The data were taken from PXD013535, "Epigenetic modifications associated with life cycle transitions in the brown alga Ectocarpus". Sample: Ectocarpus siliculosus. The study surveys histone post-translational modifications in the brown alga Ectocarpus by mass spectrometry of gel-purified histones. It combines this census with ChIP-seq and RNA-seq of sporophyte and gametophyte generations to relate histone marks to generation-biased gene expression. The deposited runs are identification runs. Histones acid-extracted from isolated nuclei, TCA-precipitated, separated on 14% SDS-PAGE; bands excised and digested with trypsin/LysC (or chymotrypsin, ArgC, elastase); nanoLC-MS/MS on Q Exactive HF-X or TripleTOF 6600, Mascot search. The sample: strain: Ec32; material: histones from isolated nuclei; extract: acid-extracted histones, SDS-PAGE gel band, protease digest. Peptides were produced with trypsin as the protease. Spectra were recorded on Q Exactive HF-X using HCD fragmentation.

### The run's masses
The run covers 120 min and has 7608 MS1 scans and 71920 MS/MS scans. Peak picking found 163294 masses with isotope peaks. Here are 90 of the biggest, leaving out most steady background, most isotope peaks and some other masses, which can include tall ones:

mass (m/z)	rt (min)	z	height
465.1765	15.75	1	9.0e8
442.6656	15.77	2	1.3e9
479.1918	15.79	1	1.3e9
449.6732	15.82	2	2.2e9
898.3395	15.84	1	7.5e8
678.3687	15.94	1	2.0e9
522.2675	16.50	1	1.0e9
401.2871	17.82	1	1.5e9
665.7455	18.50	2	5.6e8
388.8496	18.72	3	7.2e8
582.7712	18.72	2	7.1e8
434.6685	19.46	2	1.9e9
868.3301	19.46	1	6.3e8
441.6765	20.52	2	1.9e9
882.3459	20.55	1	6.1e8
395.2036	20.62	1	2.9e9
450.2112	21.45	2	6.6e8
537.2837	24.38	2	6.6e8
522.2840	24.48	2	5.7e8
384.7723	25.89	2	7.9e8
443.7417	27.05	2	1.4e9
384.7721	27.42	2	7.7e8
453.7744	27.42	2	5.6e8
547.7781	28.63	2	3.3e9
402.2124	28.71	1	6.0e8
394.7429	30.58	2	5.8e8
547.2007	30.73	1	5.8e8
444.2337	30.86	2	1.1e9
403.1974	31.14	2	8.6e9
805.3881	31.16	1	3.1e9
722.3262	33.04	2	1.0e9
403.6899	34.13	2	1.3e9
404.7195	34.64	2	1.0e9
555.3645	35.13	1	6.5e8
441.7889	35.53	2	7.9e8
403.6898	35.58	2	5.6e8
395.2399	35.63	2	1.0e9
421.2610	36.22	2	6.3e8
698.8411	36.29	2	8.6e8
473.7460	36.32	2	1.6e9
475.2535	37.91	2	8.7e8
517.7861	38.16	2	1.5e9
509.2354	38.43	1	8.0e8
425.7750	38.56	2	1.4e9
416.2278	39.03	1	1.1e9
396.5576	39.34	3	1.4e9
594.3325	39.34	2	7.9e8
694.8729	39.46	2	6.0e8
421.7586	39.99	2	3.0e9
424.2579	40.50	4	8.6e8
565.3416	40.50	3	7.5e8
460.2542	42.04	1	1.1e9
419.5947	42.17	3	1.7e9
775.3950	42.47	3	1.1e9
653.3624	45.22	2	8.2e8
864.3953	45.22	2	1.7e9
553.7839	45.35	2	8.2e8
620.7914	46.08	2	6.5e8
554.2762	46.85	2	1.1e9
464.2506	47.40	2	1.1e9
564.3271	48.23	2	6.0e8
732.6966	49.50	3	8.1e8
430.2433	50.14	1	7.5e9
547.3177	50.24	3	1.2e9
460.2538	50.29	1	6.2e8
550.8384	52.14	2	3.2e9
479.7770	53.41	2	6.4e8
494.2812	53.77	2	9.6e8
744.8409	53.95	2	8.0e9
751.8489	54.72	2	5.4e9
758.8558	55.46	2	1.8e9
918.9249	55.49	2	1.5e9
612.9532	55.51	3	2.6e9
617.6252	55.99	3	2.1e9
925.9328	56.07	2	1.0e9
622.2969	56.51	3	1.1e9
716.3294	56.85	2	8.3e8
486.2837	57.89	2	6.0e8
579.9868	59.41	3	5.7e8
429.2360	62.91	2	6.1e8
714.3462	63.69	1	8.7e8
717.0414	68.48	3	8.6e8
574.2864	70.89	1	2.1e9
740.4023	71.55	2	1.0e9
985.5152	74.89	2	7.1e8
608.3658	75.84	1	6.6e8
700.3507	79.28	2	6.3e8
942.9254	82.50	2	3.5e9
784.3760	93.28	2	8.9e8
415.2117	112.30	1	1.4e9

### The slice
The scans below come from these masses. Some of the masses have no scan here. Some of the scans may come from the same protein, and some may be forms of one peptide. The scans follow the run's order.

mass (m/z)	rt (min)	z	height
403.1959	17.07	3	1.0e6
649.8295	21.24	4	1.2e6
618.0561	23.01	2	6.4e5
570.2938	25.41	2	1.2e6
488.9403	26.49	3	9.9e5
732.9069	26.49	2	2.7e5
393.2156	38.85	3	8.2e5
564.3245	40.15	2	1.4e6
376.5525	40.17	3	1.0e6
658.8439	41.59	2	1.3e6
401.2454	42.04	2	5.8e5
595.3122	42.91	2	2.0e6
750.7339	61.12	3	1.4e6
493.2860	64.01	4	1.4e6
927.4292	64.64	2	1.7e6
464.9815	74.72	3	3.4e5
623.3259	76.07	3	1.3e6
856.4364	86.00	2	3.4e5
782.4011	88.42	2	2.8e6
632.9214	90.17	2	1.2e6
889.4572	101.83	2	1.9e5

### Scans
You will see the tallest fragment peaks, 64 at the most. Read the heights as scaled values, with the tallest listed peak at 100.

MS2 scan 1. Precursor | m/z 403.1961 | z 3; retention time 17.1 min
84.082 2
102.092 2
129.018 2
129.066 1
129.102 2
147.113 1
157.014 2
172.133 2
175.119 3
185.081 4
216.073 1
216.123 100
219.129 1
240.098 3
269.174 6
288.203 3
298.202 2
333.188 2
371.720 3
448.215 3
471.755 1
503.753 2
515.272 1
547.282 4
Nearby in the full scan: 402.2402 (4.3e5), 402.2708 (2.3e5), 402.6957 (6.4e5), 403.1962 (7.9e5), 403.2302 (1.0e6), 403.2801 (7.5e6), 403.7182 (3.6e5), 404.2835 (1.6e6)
Peak annotations: nothing assigned
Best hit: no peptide assigned

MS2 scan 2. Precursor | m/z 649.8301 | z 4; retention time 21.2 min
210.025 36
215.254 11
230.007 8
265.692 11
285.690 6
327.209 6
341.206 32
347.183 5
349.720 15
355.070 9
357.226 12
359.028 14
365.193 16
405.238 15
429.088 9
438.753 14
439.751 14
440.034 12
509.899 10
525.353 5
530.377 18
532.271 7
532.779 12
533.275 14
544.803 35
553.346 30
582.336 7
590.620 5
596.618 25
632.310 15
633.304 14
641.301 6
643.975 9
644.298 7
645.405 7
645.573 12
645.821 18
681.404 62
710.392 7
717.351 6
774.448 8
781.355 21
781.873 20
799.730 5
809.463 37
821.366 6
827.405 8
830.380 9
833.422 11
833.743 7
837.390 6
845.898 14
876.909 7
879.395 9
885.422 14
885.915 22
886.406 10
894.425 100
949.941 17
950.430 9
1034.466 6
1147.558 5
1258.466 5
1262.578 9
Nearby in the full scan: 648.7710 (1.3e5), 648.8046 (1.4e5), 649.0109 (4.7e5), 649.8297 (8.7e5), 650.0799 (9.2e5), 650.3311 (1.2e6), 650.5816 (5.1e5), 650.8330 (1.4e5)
Peak annotations: 530.377 = y4+; 265.692 = y4++; 645.405 = y5+ +D; 774.448 = y6+ +E; 1147.558 = y9+ +DEE; 1262.578 = y10+ +D; 845.898 = y14++; 894.425 = y15++ +P; 596.618 = y15+++; 357.226 = b3+ +VTR; 553.346 = b5+ +PV; 681.404 = b6+ +Q; 341.206 = b6++; 809.463 = b7+ +Q; 405.238 = b7++; 837.390 = y14-NH3++; 885.422 = y15-H2O++; 885.915 = y15-NH3++; 949.941 = y16-NH3++; 525.353 = a5+; 645.573 = parent-NH3++++; 645.821 = parent-NH3++++ 13C
Best hit: VTRPVQQPEGNKDDEEEDVRKK [0.90]

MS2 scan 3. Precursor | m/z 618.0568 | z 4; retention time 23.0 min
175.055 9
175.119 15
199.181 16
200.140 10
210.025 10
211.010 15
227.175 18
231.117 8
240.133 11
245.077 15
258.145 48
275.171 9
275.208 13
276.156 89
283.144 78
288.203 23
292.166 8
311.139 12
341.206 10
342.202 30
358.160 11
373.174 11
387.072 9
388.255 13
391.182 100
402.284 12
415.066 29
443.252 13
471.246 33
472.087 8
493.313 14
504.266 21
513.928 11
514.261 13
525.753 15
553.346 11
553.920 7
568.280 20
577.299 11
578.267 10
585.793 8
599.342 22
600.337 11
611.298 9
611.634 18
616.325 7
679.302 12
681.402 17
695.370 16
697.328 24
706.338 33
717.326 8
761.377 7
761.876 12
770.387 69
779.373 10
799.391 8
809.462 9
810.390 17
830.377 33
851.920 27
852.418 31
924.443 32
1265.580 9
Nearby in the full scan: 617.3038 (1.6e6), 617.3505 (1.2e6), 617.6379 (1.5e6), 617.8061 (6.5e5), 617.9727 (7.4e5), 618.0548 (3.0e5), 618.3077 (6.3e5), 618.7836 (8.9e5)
Peak annotations: 402.284 = y3+ +VRK; 717.326 = y12++; 830.377 = y14++ +PE; 553.920 = y14+++; 553.346 = b5+; 681.402 = b6+ +Q; 341.206 = b6++; 809.462 = b7+ +Q
Best hit: VTRPVQQPEGNKDDEEEDVRK isolated at M+1 [0.80]

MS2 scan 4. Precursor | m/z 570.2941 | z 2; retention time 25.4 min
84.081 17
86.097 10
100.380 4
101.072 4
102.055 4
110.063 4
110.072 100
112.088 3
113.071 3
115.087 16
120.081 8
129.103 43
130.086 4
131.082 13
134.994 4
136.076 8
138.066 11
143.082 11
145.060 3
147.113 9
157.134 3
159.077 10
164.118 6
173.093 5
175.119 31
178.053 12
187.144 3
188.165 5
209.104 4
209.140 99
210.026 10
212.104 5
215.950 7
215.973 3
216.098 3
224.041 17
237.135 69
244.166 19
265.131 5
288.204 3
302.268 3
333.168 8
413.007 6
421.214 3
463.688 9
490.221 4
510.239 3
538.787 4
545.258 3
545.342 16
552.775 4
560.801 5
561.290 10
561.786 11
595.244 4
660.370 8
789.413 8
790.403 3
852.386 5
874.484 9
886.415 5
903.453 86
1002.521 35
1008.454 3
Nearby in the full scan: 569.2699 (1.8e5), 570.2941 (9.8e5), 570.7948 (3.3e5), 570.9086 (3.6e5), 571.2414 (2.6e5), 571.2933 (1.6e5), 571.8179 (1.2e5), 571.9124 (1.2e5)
Peak annotations: 175.119 = y1+ +R; 288.204 = y2+ +I; 545.342 = y5+ +SVA; 660.370 = y6+ +D; 789.413 = y7+ +E; 903.453 = y8+ +N; 1002.521 = y9+ +V; 237.135 = b2+ +HV; 595.244 = b5+ +NED; 852.386 = b8+ +SVA; 333.168 = b3-H2O+; 209.140 = a2+; 561.290 = parent-H2O++; 561.786 = parent-NH3++; 86.097 = immonium L/I; 102.055 = immonium E; 110.072 = immonium H; 112.088 = immonium R-NH3
Best hit: HVNEDSVAIR [0.99]

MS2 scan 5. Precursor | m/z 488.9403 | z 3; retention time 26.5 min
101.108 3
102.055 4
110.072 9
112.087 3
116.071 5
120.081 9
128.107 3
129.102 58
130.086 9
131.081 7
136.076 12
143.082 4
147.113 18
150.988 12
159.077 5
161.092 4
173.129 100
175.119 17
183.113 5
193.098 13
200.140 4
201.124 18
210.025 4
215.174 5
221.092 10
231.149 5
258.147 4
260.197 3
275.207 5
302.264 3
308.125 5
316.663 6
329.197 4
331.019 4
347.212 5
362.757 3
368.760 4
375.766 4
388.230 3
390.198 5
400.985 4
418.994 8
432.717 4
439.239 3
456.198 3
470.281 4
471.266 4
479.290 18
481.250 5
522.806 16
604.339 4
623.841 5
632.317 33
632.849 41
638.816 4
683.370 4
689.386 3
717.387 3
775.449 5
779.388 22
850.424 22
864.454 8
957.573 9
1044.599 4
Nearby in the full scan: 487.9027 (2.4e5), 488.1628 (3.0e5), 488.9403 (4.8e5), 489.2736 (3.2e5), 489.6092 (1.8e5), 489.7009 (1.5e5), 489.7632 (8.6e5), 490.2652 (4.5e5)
Peak annotations: 147.113 = y1+ +K; 275.207 = y2+ +K; 957.573 = y8+; 479.290 = y8++; 1044.599 = y9+ +S; 522.806 = y9++; 604.339 = y10++ +Y; 632.849 = y11++ +G; 689.386 = y12++ +L; 201.124 = b2+ +SL; 258.147 = b3+ +G; 129.102 = y1-H2O+; 130.086 = y1-NH3+; 470.281 = y8-H2O++; 623.841 = y11-H2O++; 183.113 = b2-H2O+; 173.129 = a2+; 193.098 = int. GY-CO; 221.092 = int. GY; 308.125 = int. GYS; 683.370 = int. PTKDQL; 101.108 = immonium K; 136.076 = immonium Y
Best hit: SLGYSPTKDQLKK [0.99]

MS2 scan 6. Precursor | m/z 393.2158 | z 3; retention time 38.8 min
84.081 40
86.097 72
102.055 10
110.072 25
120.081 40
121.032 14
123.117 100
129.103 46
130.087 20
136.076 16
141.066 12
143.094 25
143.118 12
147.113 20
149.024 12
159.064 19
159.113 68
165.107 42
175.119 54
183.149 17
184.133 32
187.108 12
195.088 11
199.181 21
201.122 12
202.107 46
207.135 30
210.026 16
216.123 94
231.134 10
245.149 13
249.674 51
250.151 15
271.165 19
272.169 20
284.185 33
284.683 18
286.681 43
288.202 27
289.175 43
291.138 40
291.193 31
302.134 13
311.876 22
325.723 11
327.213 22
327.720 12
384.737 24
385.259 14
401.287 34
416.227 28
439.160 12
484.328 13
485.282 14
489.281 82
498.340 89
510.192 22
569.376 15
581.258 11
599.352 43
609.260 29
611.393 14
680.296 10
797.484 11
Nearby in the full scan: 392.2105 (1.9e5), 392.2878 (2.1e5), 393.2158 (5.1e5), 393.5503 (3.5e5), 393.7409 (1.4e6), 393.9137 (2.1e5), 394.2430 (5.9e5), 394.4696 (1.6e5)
Peak annotations: 175.119 = y1+ +R; 288.202 = y2+ +L; 401.287 = y3+ +L; 498.340 = y4+ +P; 249.674 = y4++; 569.376 = y5+ +A; 797.484 = y7+ +EV; 510.192 = b5+; 609.260 = b6+ +V; 680.296 = b7+ +A; 86.097 = immonium L/I; 102.055 = immonium E; 110.072 = immonium H
Best hit: ADGHEVAPLLR [0.99]

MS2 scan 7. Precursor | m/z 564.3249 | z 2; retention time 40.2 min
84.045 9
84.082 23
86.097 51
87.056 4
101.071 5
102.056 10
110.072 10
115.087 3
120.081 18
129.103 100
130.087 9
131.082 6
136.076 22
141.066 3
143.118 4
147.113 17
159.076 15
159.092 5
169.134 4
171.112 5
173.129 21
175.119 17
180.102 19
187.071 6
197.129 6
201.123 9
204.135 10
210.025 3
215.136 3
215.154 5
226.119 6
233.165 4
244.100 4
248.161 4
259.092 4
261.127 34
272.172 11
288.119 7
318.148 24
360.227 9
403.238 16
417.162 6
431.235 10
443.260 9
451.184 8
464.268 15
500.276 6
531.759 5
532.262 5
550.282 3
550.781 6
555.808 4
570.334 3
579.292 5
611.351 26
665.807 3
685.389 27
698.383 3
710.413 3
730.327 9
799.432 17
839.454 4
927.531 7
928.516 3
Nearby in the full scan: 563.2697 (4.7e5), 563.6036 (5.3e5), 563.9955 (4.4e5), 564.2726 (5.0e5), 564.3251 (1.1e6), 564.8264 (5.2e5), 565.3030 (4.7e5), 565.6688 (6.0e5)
Peak annotations: 147.113 = y1+ +K; 204.135 = y2+ +G; 360.227 = y4+ +GV; 685.389 = y7+ +PLD; 799.432 = y8+ +N; 927.531 = y9+ +K; 464.268 = y9++; 201.123 = b2+ +SL; 443.260 = b4+ +KN; 129.103 = y1-H2O+; 130.087 = y1-NH3+; 173.129 = a2+; 555.808 = parent-NH3++; 84.082 = immonium K-NH3; 86.097 = immonium L/I; 87.056 = immonium N
Best hit: SLKNPLDGVGK [0.99]

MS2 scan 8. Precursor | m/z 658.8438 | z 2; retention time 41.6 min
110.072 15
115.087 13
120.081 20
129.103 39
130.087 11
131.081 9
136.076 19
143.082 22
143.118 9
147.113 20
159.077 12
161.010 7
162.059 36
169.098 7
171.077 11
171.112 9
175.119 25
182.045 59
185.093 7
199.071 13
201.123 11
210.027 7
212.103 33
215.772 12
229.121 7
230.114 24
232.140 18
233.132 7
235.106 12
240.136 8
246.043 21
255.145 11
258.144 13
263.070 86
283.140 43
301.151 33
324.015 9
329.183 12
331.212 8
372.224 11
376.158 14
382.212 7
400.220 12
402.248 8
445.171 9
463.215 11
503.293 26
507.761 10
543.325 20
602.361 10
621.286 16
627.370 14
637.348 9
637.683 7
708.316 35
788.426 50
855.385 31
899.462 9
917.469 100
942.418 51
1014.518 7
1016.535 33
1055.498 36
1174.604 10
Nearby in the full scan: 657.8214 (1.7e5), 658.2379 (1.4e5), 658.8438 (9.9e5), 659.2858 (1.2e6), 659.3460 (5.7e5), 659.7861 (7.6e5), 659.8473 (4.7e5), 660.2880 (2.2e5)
Peak annotations: 175.119 = y1+ +R; 232.140 = y2+ +G; 331.212 = y3+ +V; 402.248 = y4+ +A; 503.293 = y5+ +T; 602.361 = y6+ +V; 788.426 = y8+ +EG; 917.469 = y9+ +E; 1016.535 = y10+ +V; 1174.604 = y12+ +SA; 143.082 = b2+ +AA; 230.114 = b3+ +S; 301.151 = b4+ +A; 400.220 = b5+ +V; 899.462 = y9-H2O+; 212.103 = b3-H2O+; 283.140 = b4-H2O+; 382.212 = b5-H2O+; 115.087 = a2+; 372.224 = a5+; 240.136 = int. SAV-H2O; 258.144 = int. SAV; 329.183 = int. ASAV
Best hit: AASAVEEGVTAVGR [0.99]

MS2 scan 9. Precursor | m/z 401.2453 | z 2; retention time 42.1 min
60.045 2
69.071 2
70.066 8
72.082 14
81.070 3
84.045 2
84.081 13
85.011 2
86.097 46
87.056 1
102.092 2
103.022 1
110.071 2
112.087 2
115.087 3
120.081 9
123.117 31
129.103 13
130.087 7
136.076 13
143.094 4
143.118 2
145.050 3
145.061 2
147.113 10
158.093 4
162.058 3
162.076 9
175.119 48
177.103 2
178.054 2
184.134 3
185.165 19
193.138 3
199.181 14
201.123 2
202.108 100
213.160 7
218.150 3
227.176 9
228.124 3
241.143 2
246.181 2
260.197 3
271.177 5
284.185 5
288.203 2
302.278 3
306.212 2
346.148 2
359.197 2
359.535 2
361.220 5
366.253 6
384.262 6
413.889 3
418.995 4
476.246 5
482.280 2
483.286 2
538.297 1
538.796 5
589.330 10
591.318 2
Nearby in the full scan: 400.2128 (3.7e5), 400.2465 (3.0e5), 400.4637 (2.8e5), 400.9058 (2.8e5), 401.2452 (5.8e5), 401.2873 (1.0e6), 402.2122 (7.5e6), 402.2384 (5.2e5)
Peak annotations: 175.119 = y1+ +R; 361.220 = y3+ +SV; 476.246 = y4+ +D; 589.330 = y5+ +L; 213.160 = b2+ +VL; 158.093 = y1-NH3+; 185.165 = a2+; 60.045 = immonium S; 72.082 = immonium V; 86.097 = immonium L/I; 112.087 = immonium R-NH3
Best hit: VLLDSVR [0.30]

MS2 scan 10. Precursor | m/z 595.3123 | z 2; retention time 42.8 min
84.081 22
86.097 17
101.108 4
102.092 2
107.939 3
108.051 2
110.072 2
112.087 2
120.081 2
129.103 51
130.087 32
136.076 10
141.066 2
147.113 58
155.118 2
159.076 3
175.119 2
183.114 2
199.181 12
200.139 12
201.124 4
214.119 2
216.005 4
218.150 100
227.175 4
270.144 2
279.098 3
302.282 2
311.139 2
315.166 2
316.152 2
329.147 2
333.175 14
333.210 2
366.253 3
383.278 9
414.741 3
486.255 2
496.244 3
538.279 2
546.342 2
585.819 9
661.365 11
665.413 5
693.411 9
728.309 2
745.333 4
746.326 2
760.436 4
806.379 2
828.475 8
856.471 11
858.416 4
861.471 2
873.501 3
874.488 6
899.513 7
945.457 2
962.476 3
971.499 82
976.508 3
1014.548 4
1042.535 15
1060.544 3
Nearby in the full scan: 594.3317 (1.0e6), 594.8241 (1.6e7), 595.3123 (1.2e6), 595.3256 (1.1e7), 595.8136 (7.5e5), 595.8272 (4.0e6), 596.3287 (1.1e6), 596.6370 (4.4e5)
Peak annotations: 175.119 = y1+ +R; 661.365 = y6+; 760.436 = y7+ +V; 976.508 = y9+ +DT; 214.119 = b3+ +GGV; 329.147 = b4+ +D; 311.139 = b4-H2O+; 86.097 = immonium L/I; 112.087 = immonium R-NH3
Best hit: GGVDTVSSLAQR [0.90]

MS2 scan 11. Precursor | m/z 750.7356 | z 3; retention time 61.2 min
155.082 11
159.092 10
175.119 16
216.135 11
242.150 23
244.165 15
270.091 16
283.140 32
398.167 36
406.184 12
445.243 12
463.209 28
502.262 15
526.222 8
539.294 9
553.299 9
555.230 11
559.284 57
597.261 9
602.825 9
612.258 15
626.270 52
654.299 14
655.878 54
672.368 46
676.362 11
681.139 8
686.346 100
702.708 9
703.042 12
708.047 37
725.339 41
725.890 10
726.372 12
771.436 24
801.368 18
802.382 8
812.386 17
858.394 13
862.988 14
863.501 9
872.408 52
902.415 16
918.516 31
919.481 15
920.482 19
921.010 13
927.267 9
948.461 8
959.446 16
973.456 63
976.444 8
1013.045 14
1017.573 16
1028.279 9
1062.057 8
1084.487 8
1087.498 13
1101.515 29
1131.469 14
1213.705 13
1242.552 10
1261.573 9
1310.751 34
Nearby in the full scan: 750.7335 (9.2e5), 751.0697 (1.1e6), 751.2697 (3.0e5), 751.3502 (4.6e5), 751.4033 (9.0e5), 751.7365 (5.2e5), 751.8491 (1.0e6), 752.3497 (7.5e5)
Peak annotations: 445.243 = y5+; 502.262 = y6+ +G; 559.284 = y7+ +G; 672.368 = y8+ +L; 771.436 = y9+ +V; 1017.573 = y11+ +VF; 1213.705 = y13+ +PV; 1310.751 = y14+ +P; 655.878 = y14++; 862.988 = y19++; 1013.045 = y22++ +GQD; 708.047 = y23+++ +P; 283.140 = b4+; 526.222 = b6+ +QD; 398.167 = int. PGQD
Best hit: GAPGQDGAASKPPVVFVLGGPGSGK [0.99]

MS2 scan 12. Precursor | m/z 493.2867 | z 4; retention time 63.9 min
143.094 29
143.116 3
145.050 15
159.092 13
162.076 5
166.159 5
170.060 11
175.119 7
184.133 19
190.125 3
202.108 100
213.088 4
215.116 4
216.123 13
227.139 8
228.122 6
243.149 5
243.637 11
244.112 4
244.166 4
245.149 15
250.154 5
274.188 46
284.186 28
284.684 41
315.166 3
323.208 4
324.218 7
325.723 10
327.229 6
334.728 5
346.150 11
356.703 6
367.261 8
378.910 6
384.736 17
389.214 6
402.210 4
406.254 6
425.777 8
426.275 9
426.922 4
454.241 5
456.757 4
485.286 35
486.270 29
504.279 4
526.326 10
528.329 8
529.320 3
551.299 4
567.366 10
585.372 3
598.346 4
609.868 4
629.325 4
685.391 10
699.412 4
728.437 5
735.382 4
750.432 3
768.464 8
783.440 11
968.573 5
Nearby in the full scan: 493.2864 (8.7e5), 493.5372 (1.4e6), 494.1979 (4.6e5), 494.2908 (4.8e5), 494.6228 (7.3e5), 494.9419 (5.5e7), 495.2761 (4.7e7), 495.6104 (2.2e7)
Peak annotations: 175.119 = y1+ +R; 274.188 = y2+ +V; 389.214 = y3+ +D; 486.270 = y4+ +P; 243.637 = y4++; 783.440 = y7+ +PSI; 609.868 = y11++; 750.432 = y14++ +PPS; 244.112 = b2+ +WG; 454.241 = b4-NH3+; 551.299 = b5-NH3+; 735.382 = b7-NH3+; 323.208 = int. KPP; 426.275 = int. KLPS; 159.092 = immonium W
Best hit: WGVKPPSPPKLPSIPDVR [0.90]

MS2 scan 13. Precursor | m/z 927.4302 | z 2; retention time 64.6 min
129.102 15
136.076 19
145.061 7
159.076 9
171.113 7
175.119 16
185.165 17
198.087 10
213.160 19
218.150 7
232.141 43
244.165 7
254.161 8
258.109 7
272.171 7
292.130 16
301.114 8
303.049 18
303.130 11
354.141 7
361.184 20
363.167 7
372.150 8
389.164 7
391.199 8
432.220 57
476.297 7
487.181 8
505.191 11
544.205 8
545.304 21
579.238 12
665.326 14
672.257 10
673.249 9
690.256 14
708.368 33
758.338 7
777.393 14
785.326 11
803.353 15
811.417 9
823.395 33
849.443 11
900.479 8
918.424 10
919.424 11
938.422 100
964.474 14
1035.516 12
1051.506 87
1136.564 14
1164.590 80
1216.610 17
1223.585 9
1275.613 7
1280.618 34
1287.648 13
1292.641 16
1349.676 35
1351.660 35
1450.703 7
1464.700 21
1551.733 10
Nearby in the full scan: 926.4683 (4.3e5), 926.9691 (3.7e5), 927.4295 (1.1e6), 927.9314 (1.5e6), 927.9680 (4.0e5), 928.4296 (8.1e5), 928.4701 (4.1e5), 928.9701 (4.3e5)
Peak annotations: 175.119 = y1+ +R; 232.141 = y2+ +G; 361.184 = y3+ +E; 432.220 = y4+ +A; 545.304 = y5+ +I; 708.368 = y6+ +Y; 823.395 = y7+ +D; 938.422 = y8+ +D; 1051.506 = y9+ +I; 1164.590 = y10+ +L; 1292.641 = y11+ +Q; 1349.676 = y12+ +G; 1464.700 = y13+ +D; 1551.733 = y14+ +S; 159.076 = b2+ +AS; 303.130 = b4+ +GS; 505.191 = b6+ +SD; 803.353 = b9+ +GQL; 1275.613 = y11-NH3+; 198.087 = b3-H2O+; 372.150 = b5-H2O+; 487.181 = b6-H2O+; 544.205 = b7-H2O+; 672.257 = b8-H2O+; 673.249 = b8-NH3+; 918.424 = parent-H2O++; 145.061 = int. SG; 258.109 = int. AEG; 301.114 = int. DGQ; 136.076 = immonium Y
Best hit: ASGSSDGQLIDDYIAEGR [0.99]
Probably mixed in: VLAGYAGSTADALTLM(+15.99)ER, 2+, precursor 927.97. Ions: 213.160 = b2+; 665.326 = y5+; 964.474 = y8+; 1035.516 = y9+; 1136.564 = y10+; 1280.618 = y12+; 1351.660 = y13+

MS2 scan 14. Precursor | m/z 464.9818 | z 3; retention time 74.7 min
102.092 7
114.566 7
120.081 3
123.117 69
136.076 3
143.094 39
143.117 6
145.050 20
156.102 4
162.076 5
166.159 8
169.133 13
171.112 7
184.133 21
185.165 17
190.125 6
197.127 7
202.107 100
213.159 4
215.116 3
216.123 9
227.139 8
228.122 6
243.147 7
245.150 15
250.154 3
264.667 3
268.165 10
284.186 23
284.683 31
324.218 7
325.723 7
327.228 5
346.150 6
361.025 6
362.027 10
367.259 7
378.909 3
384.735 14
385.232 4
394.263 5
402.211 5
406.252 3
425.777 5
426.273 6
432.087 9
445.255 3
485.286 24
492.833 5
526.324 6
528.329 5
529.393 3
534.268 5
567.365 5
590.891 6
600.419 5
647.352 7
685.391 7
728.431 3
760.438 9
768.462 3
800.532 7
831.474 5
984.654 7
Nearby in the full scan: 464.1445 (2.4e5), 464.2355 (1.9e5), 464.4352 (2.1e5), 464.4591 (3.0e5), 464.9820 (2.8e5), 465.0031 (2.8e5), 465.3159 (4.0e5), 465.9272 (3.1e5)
Peak annotations: 600.419 = y5+; 800.532 = y7+ +SL; 984.654 = y9+ +AI; 492.833 = y9++; 590.891 = y11++ +PV; 394.263 = y11+++; 213.159 = b2+ +IV; 185.165 = a2+
Best hit: IVPVAISLALLRK [0.90]
Probably mixed in: VALLDLMR, 2+, precursor 465.78. Ions: 171.112 = b2+; 534.268 = y4+; 647.352 = y5+; 760.438 = y6+; 831.474 = y7+

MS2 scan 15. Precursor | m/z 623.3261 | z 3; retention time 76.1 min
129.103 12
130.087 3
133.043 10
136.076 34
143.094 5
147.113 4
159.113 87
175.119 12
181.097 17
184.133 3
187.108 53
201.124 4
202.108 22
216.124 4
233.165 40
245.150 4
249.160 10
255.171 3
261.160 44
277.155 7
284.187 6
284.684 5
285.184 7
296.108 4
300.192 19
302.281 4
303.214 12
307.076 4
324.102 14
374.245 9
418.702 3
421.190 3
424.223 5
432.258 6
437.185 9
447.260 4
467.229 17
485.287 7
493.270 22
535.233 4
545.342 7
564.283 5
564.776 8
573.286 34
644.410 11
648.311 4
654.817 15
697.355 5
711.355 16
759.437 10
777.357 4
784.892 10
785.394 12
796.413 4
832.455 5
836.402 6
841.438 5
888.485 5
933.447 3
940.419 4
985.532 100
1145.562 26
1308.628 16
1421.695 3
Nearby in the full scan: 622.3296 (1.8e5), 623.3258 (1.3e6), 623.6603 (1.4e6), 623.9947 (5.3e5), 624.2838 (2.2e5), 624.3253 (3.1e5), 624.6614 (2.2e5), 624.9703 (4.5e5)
Peak annotations: 175.119 = y1+ +R; 303.214 = y2+ +K; 432.258 = y3+ +E; 545.342 = y4+ +L; 644.410 = y5+ +V; 759.437 = y6+ +D; 888.485 = y7+ +E; 985.532 = y8+ +P; 493.270 = y8++; 1145.562 = y9+ +C(+57.02); 573.286 = y9++; 1308.628 = y10+ +Y; 654.817 = y10++; 711.355 = y11++ +L; 784.892 = y12++ +F; 841.438 = y13++ +L; 187.108 = b2+ +SV; 300.192 = b3+ +L; 447.260 = b4+ +F; 564.283 = y9-H2O++; 564.776 = y9-NH3++; 159.113 = a2+; 233.165 = int. LF-CO; 249.160 = int. LY-CO; 261.160 = int. LF; 277.155 = int. LY; 296.108 = int. YC(+57.02)-CO; 324.102 = int. YC(+57.02); 374.245 = int. LFL; 424.223 = int. FLY; 437.185 = int. LYC(+57.02); 133.043 = immonium C(cam); 136.076 = immonium Y; 785.394 = y12++ 13C
Best hit: SVLFLYC(+57.02)PEDVLEKR [0.99]

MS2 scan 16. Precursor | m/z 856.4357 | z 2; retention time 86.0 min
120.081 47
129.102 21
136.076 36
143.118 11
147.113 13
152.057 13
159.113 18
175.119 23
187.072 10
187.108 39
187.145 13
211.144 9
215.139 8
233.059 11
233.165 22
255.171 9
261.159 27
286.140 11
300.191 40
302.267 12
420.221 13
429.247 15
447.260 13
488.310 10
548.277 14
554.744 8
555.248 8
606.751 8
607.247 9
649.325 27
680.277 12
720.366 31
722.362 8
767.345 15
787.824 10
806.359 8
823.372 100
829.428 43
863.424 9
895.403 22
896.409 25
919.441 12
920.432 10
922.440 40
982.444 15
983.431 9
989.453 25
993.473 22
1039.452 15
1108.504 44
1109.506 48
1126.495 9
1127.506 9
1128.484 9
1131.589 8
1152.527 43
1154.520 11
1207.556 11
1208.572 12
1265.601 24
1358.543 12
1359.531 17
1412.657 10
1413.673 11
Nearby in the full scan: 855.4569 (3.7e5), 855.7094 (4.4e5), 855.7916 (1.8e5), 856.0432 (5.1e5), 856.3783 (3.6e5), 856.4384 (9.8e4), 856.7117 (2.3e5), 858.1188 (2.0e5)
Against scan 15, this peptide measures about 156.10 Da lighter. Shared peaks include scan 15's b2+, b3+ and b4+. Moved by the same mass: scan 15's y2+ to 147.113 (y1+ here), y5+ to 488.310 (y4+ here), y8+ to 829.428 (y7+ here), y9+ to 989.453 (y8+ here), y10+ to 1152.527 (y9+ here).
Peak annotations: 147.113 = y1+ +K; 488.310 = y4+ +VLE; 829.428 = y7+ +PED; 989.453 = y8+ +C(+57.02); 1152.527 = y9+ +Y; 1265.601 = y10+ +L; 1412.657 = y11+ +F; 187.108 = b2+ +SV; 300.191 = b3+ +L; 447.260 = b4+ +F; 129.102 = y1-H2O+; 429.247 = b4-H2O+; 159.113 = a2+; 120.081 = immonium F; 136.076 = immonium Y; 1413.673 = y11+ 13C
Best hit: SVLFLYC(+57.02)PEDVLEK [0.99]

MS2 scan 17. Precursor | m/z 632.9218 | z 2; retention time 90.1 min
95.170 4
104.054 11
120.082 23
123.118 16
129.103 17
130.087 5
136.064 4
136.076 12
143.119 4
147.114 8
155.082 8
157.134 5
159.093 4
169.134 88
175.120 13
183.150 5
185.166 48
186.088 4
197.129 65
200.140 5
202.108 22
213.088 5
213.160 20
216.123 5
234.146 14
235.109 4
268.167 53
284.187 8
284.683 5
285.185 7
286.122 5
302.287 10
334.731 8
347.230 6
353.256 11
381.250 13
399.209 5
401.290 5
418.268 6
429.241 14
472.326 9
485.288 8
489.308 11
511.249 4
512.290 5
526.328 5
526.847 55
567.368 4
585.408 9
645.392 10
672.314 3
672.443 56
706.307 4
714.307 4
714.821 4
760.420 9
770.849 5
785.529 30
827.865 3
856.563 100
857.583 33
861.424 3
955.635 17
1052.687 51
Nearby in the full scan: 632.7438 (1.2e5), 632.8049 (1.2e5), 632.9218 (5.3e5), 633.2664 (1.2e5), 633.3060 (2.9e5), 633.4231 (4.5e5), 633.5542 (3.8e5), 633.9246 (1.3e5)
Relative to scan 14, the neutral mass is about 128.09 Da lighter. Recurring here: that scan's b2+. Shifted by that mass, divided by the ion's charge: that scan's y5+ to 472.326 (y4+ here), y7+ to 672.443 (y6+ here), y9+ to 856.563 (y8+ here), y11++ to 526.847 (y10++ here).
Peak annotations: 175.120 = y1+ +R; 401.290 = y3+ +LL; 472.326 = y4+ +A; 585.408 = y5+ +L; 672.443 = y6+ +S; 785.529 = y7+ +I; 856.563 = y8+ +A; 955.635 = y9+ +V; 1052.687 = y10+ +P; 526.847 = y10++; 213.160 = b2+ +IV; 185.166 = a2+; 169.134 = int. VP-CO; 197.129 = int. VP; 268.167 = int. PVA; 381.250 = int. PVAI
Best hit: IVPVAISLALLR [0.99]

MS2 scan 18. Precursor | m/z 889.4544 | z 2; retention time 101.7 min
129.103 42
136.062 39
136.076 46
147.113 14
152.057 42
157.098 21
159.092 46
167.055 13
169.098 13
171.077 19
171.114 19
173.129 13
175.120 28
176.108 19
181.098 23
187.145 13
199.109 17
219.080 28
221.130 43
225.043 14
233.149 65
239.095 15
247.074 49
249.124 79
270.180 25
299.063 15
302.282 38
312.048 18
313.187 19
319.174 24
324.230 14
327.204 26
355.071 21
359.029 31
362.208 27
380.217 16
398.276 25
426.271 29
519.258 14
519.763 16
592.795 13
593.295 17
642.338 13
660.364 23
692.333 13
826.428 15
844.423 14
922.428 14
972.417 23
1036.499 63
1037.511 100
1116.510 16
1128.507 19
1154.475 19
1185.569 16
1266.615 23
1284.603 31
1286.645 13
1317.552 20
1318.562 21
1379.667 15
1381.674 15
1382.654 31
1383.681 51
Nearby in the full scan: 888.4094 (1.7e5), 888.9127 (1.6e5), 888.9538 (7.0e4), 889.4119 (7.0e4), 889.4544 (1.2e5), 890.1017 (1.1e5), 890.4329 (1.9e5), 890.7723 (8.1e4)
Peak annotations: 233.149 = y2+ +TL; 380.217 = y3+ +F; 157.098 = b2+ +GV; 270.180 = b3+ +L; 327.204 = b4+ +G; 426.271 = b5+ +V; 1116.510 = b13+; 1284.603 = b15+ +PA; 362.208 = y3-H2O+; 1379.667 = b16-H2O+; 129.103 = a2+; 398.276 = a5+
Best hit: GVLGVSDESAGSGPAIFTL isolated at M+1 [0.90]

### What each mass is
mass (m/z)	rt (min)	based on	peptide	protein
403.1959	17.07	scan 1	unknown	-
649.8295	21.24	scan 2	VTRPVQQPEGNKDDEEEDVRKK	Uncharacterized protein (D7G6H7)
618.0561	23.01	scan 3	VTRPVQQPEGNKDDEEEDVRK isolated at M+1 (uncertain)	Uncharacterized protein (D7G6H7), if the peptide is right
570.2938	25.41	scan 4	HVNEDSVAIR	EF-hand domain-containing protein (D7G0X3)
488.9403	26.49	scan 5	SLGYSPTKDQLKK	EF-hand domain-containing protein (D7G0X3)
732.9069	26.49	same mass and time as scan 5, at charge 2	SLGYSPTKDQLKK	EF-hand domain-containing protein (D7G0X3)
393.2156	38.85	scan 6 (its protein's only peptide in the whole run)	ADGHEVAPLLR	L-fucose mutarotase (D8LIE6) (rests on one peptide)
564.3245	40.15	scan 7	SLKNPLDGVGK	Uncharacterized protein (D7G6H7)
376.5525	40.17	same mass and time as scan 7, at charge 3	SLKNPLDGVGK	Uncharacterized protein (D7G6H7)
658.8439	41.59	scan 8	AASAVEEGVTAVGR	UMP-CMP kinase (D7FPH2)
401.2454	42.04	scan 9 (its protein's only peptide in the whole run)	VLLDSVR (only a guess)	CAMK, if the peptide is right (rests on one peptide)
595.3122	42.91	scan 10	GGVDTVSSLAQR	Uncharacterized protein (D7G6H7)
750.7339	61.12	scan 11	GAPGQDGAASKPPVVFVLGGPGSGK	UMP-CMP kinase (D7FPH2)
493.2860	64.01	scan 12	WGVKPPSPPKLPSIPDVR	Uncharacterized protein (D7G6H7)
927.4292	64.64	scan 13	ASGSSDGQLIDDYIAEGR	UMP-CMP kinase (D7FPH2)
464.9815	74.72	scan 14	IVPVAISLALLRK	UMP-CMP kinase (D7FPH2)
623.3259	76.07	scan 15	SVLFLYC(+57.02)PEDVLEKR	UMP-CMP kinase (D7FPH2)
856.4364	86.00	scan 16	SVLFLYC(+57.02)PEDVLEK	UMP-CMP kinase (D7FPH2)
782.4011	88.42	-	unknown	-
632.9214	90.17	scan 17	IVPVAISLALLR	UMP-CMP kinase (D7FPH2)
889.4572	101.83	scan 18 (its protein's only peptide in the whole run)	GVLGVSDESAGSGPAIFTL isolated at M+1	L-fucose mutarotase (D8LIE6) (rests on one peptide)

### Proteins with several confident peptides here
- Scans 2, 7, 10 and 12: 4 peptides of Uncharacterized protein (Esi_0075_0022, D7G6H7). These scans cover residues 110-131, 135-163 and 473-484 of its 537 residues. Scan 3 may belong here too.
- Scans 4 and 5: 2 peptides of EF-hand domain-containing protein (Esi_0042_0063, D7G0X3). These scans cover residues 4-13 and 49-61 of its 164 residues.
- Scans 6 and 18: 2 peptides of L-fucose mutarotase (Esi_0022_0070, D8LIE6). These scans cover residues 52-62 and 146-164 of its 164 residues.
- Scans 8, 11, 13, 14, 15, 16 and 17: 7 peptides of UMP-CMP kinase (Esi_0189_0070, D7FPH2). These scans cover residues 148-186, 213-243 and 281-295 of its 477 residues.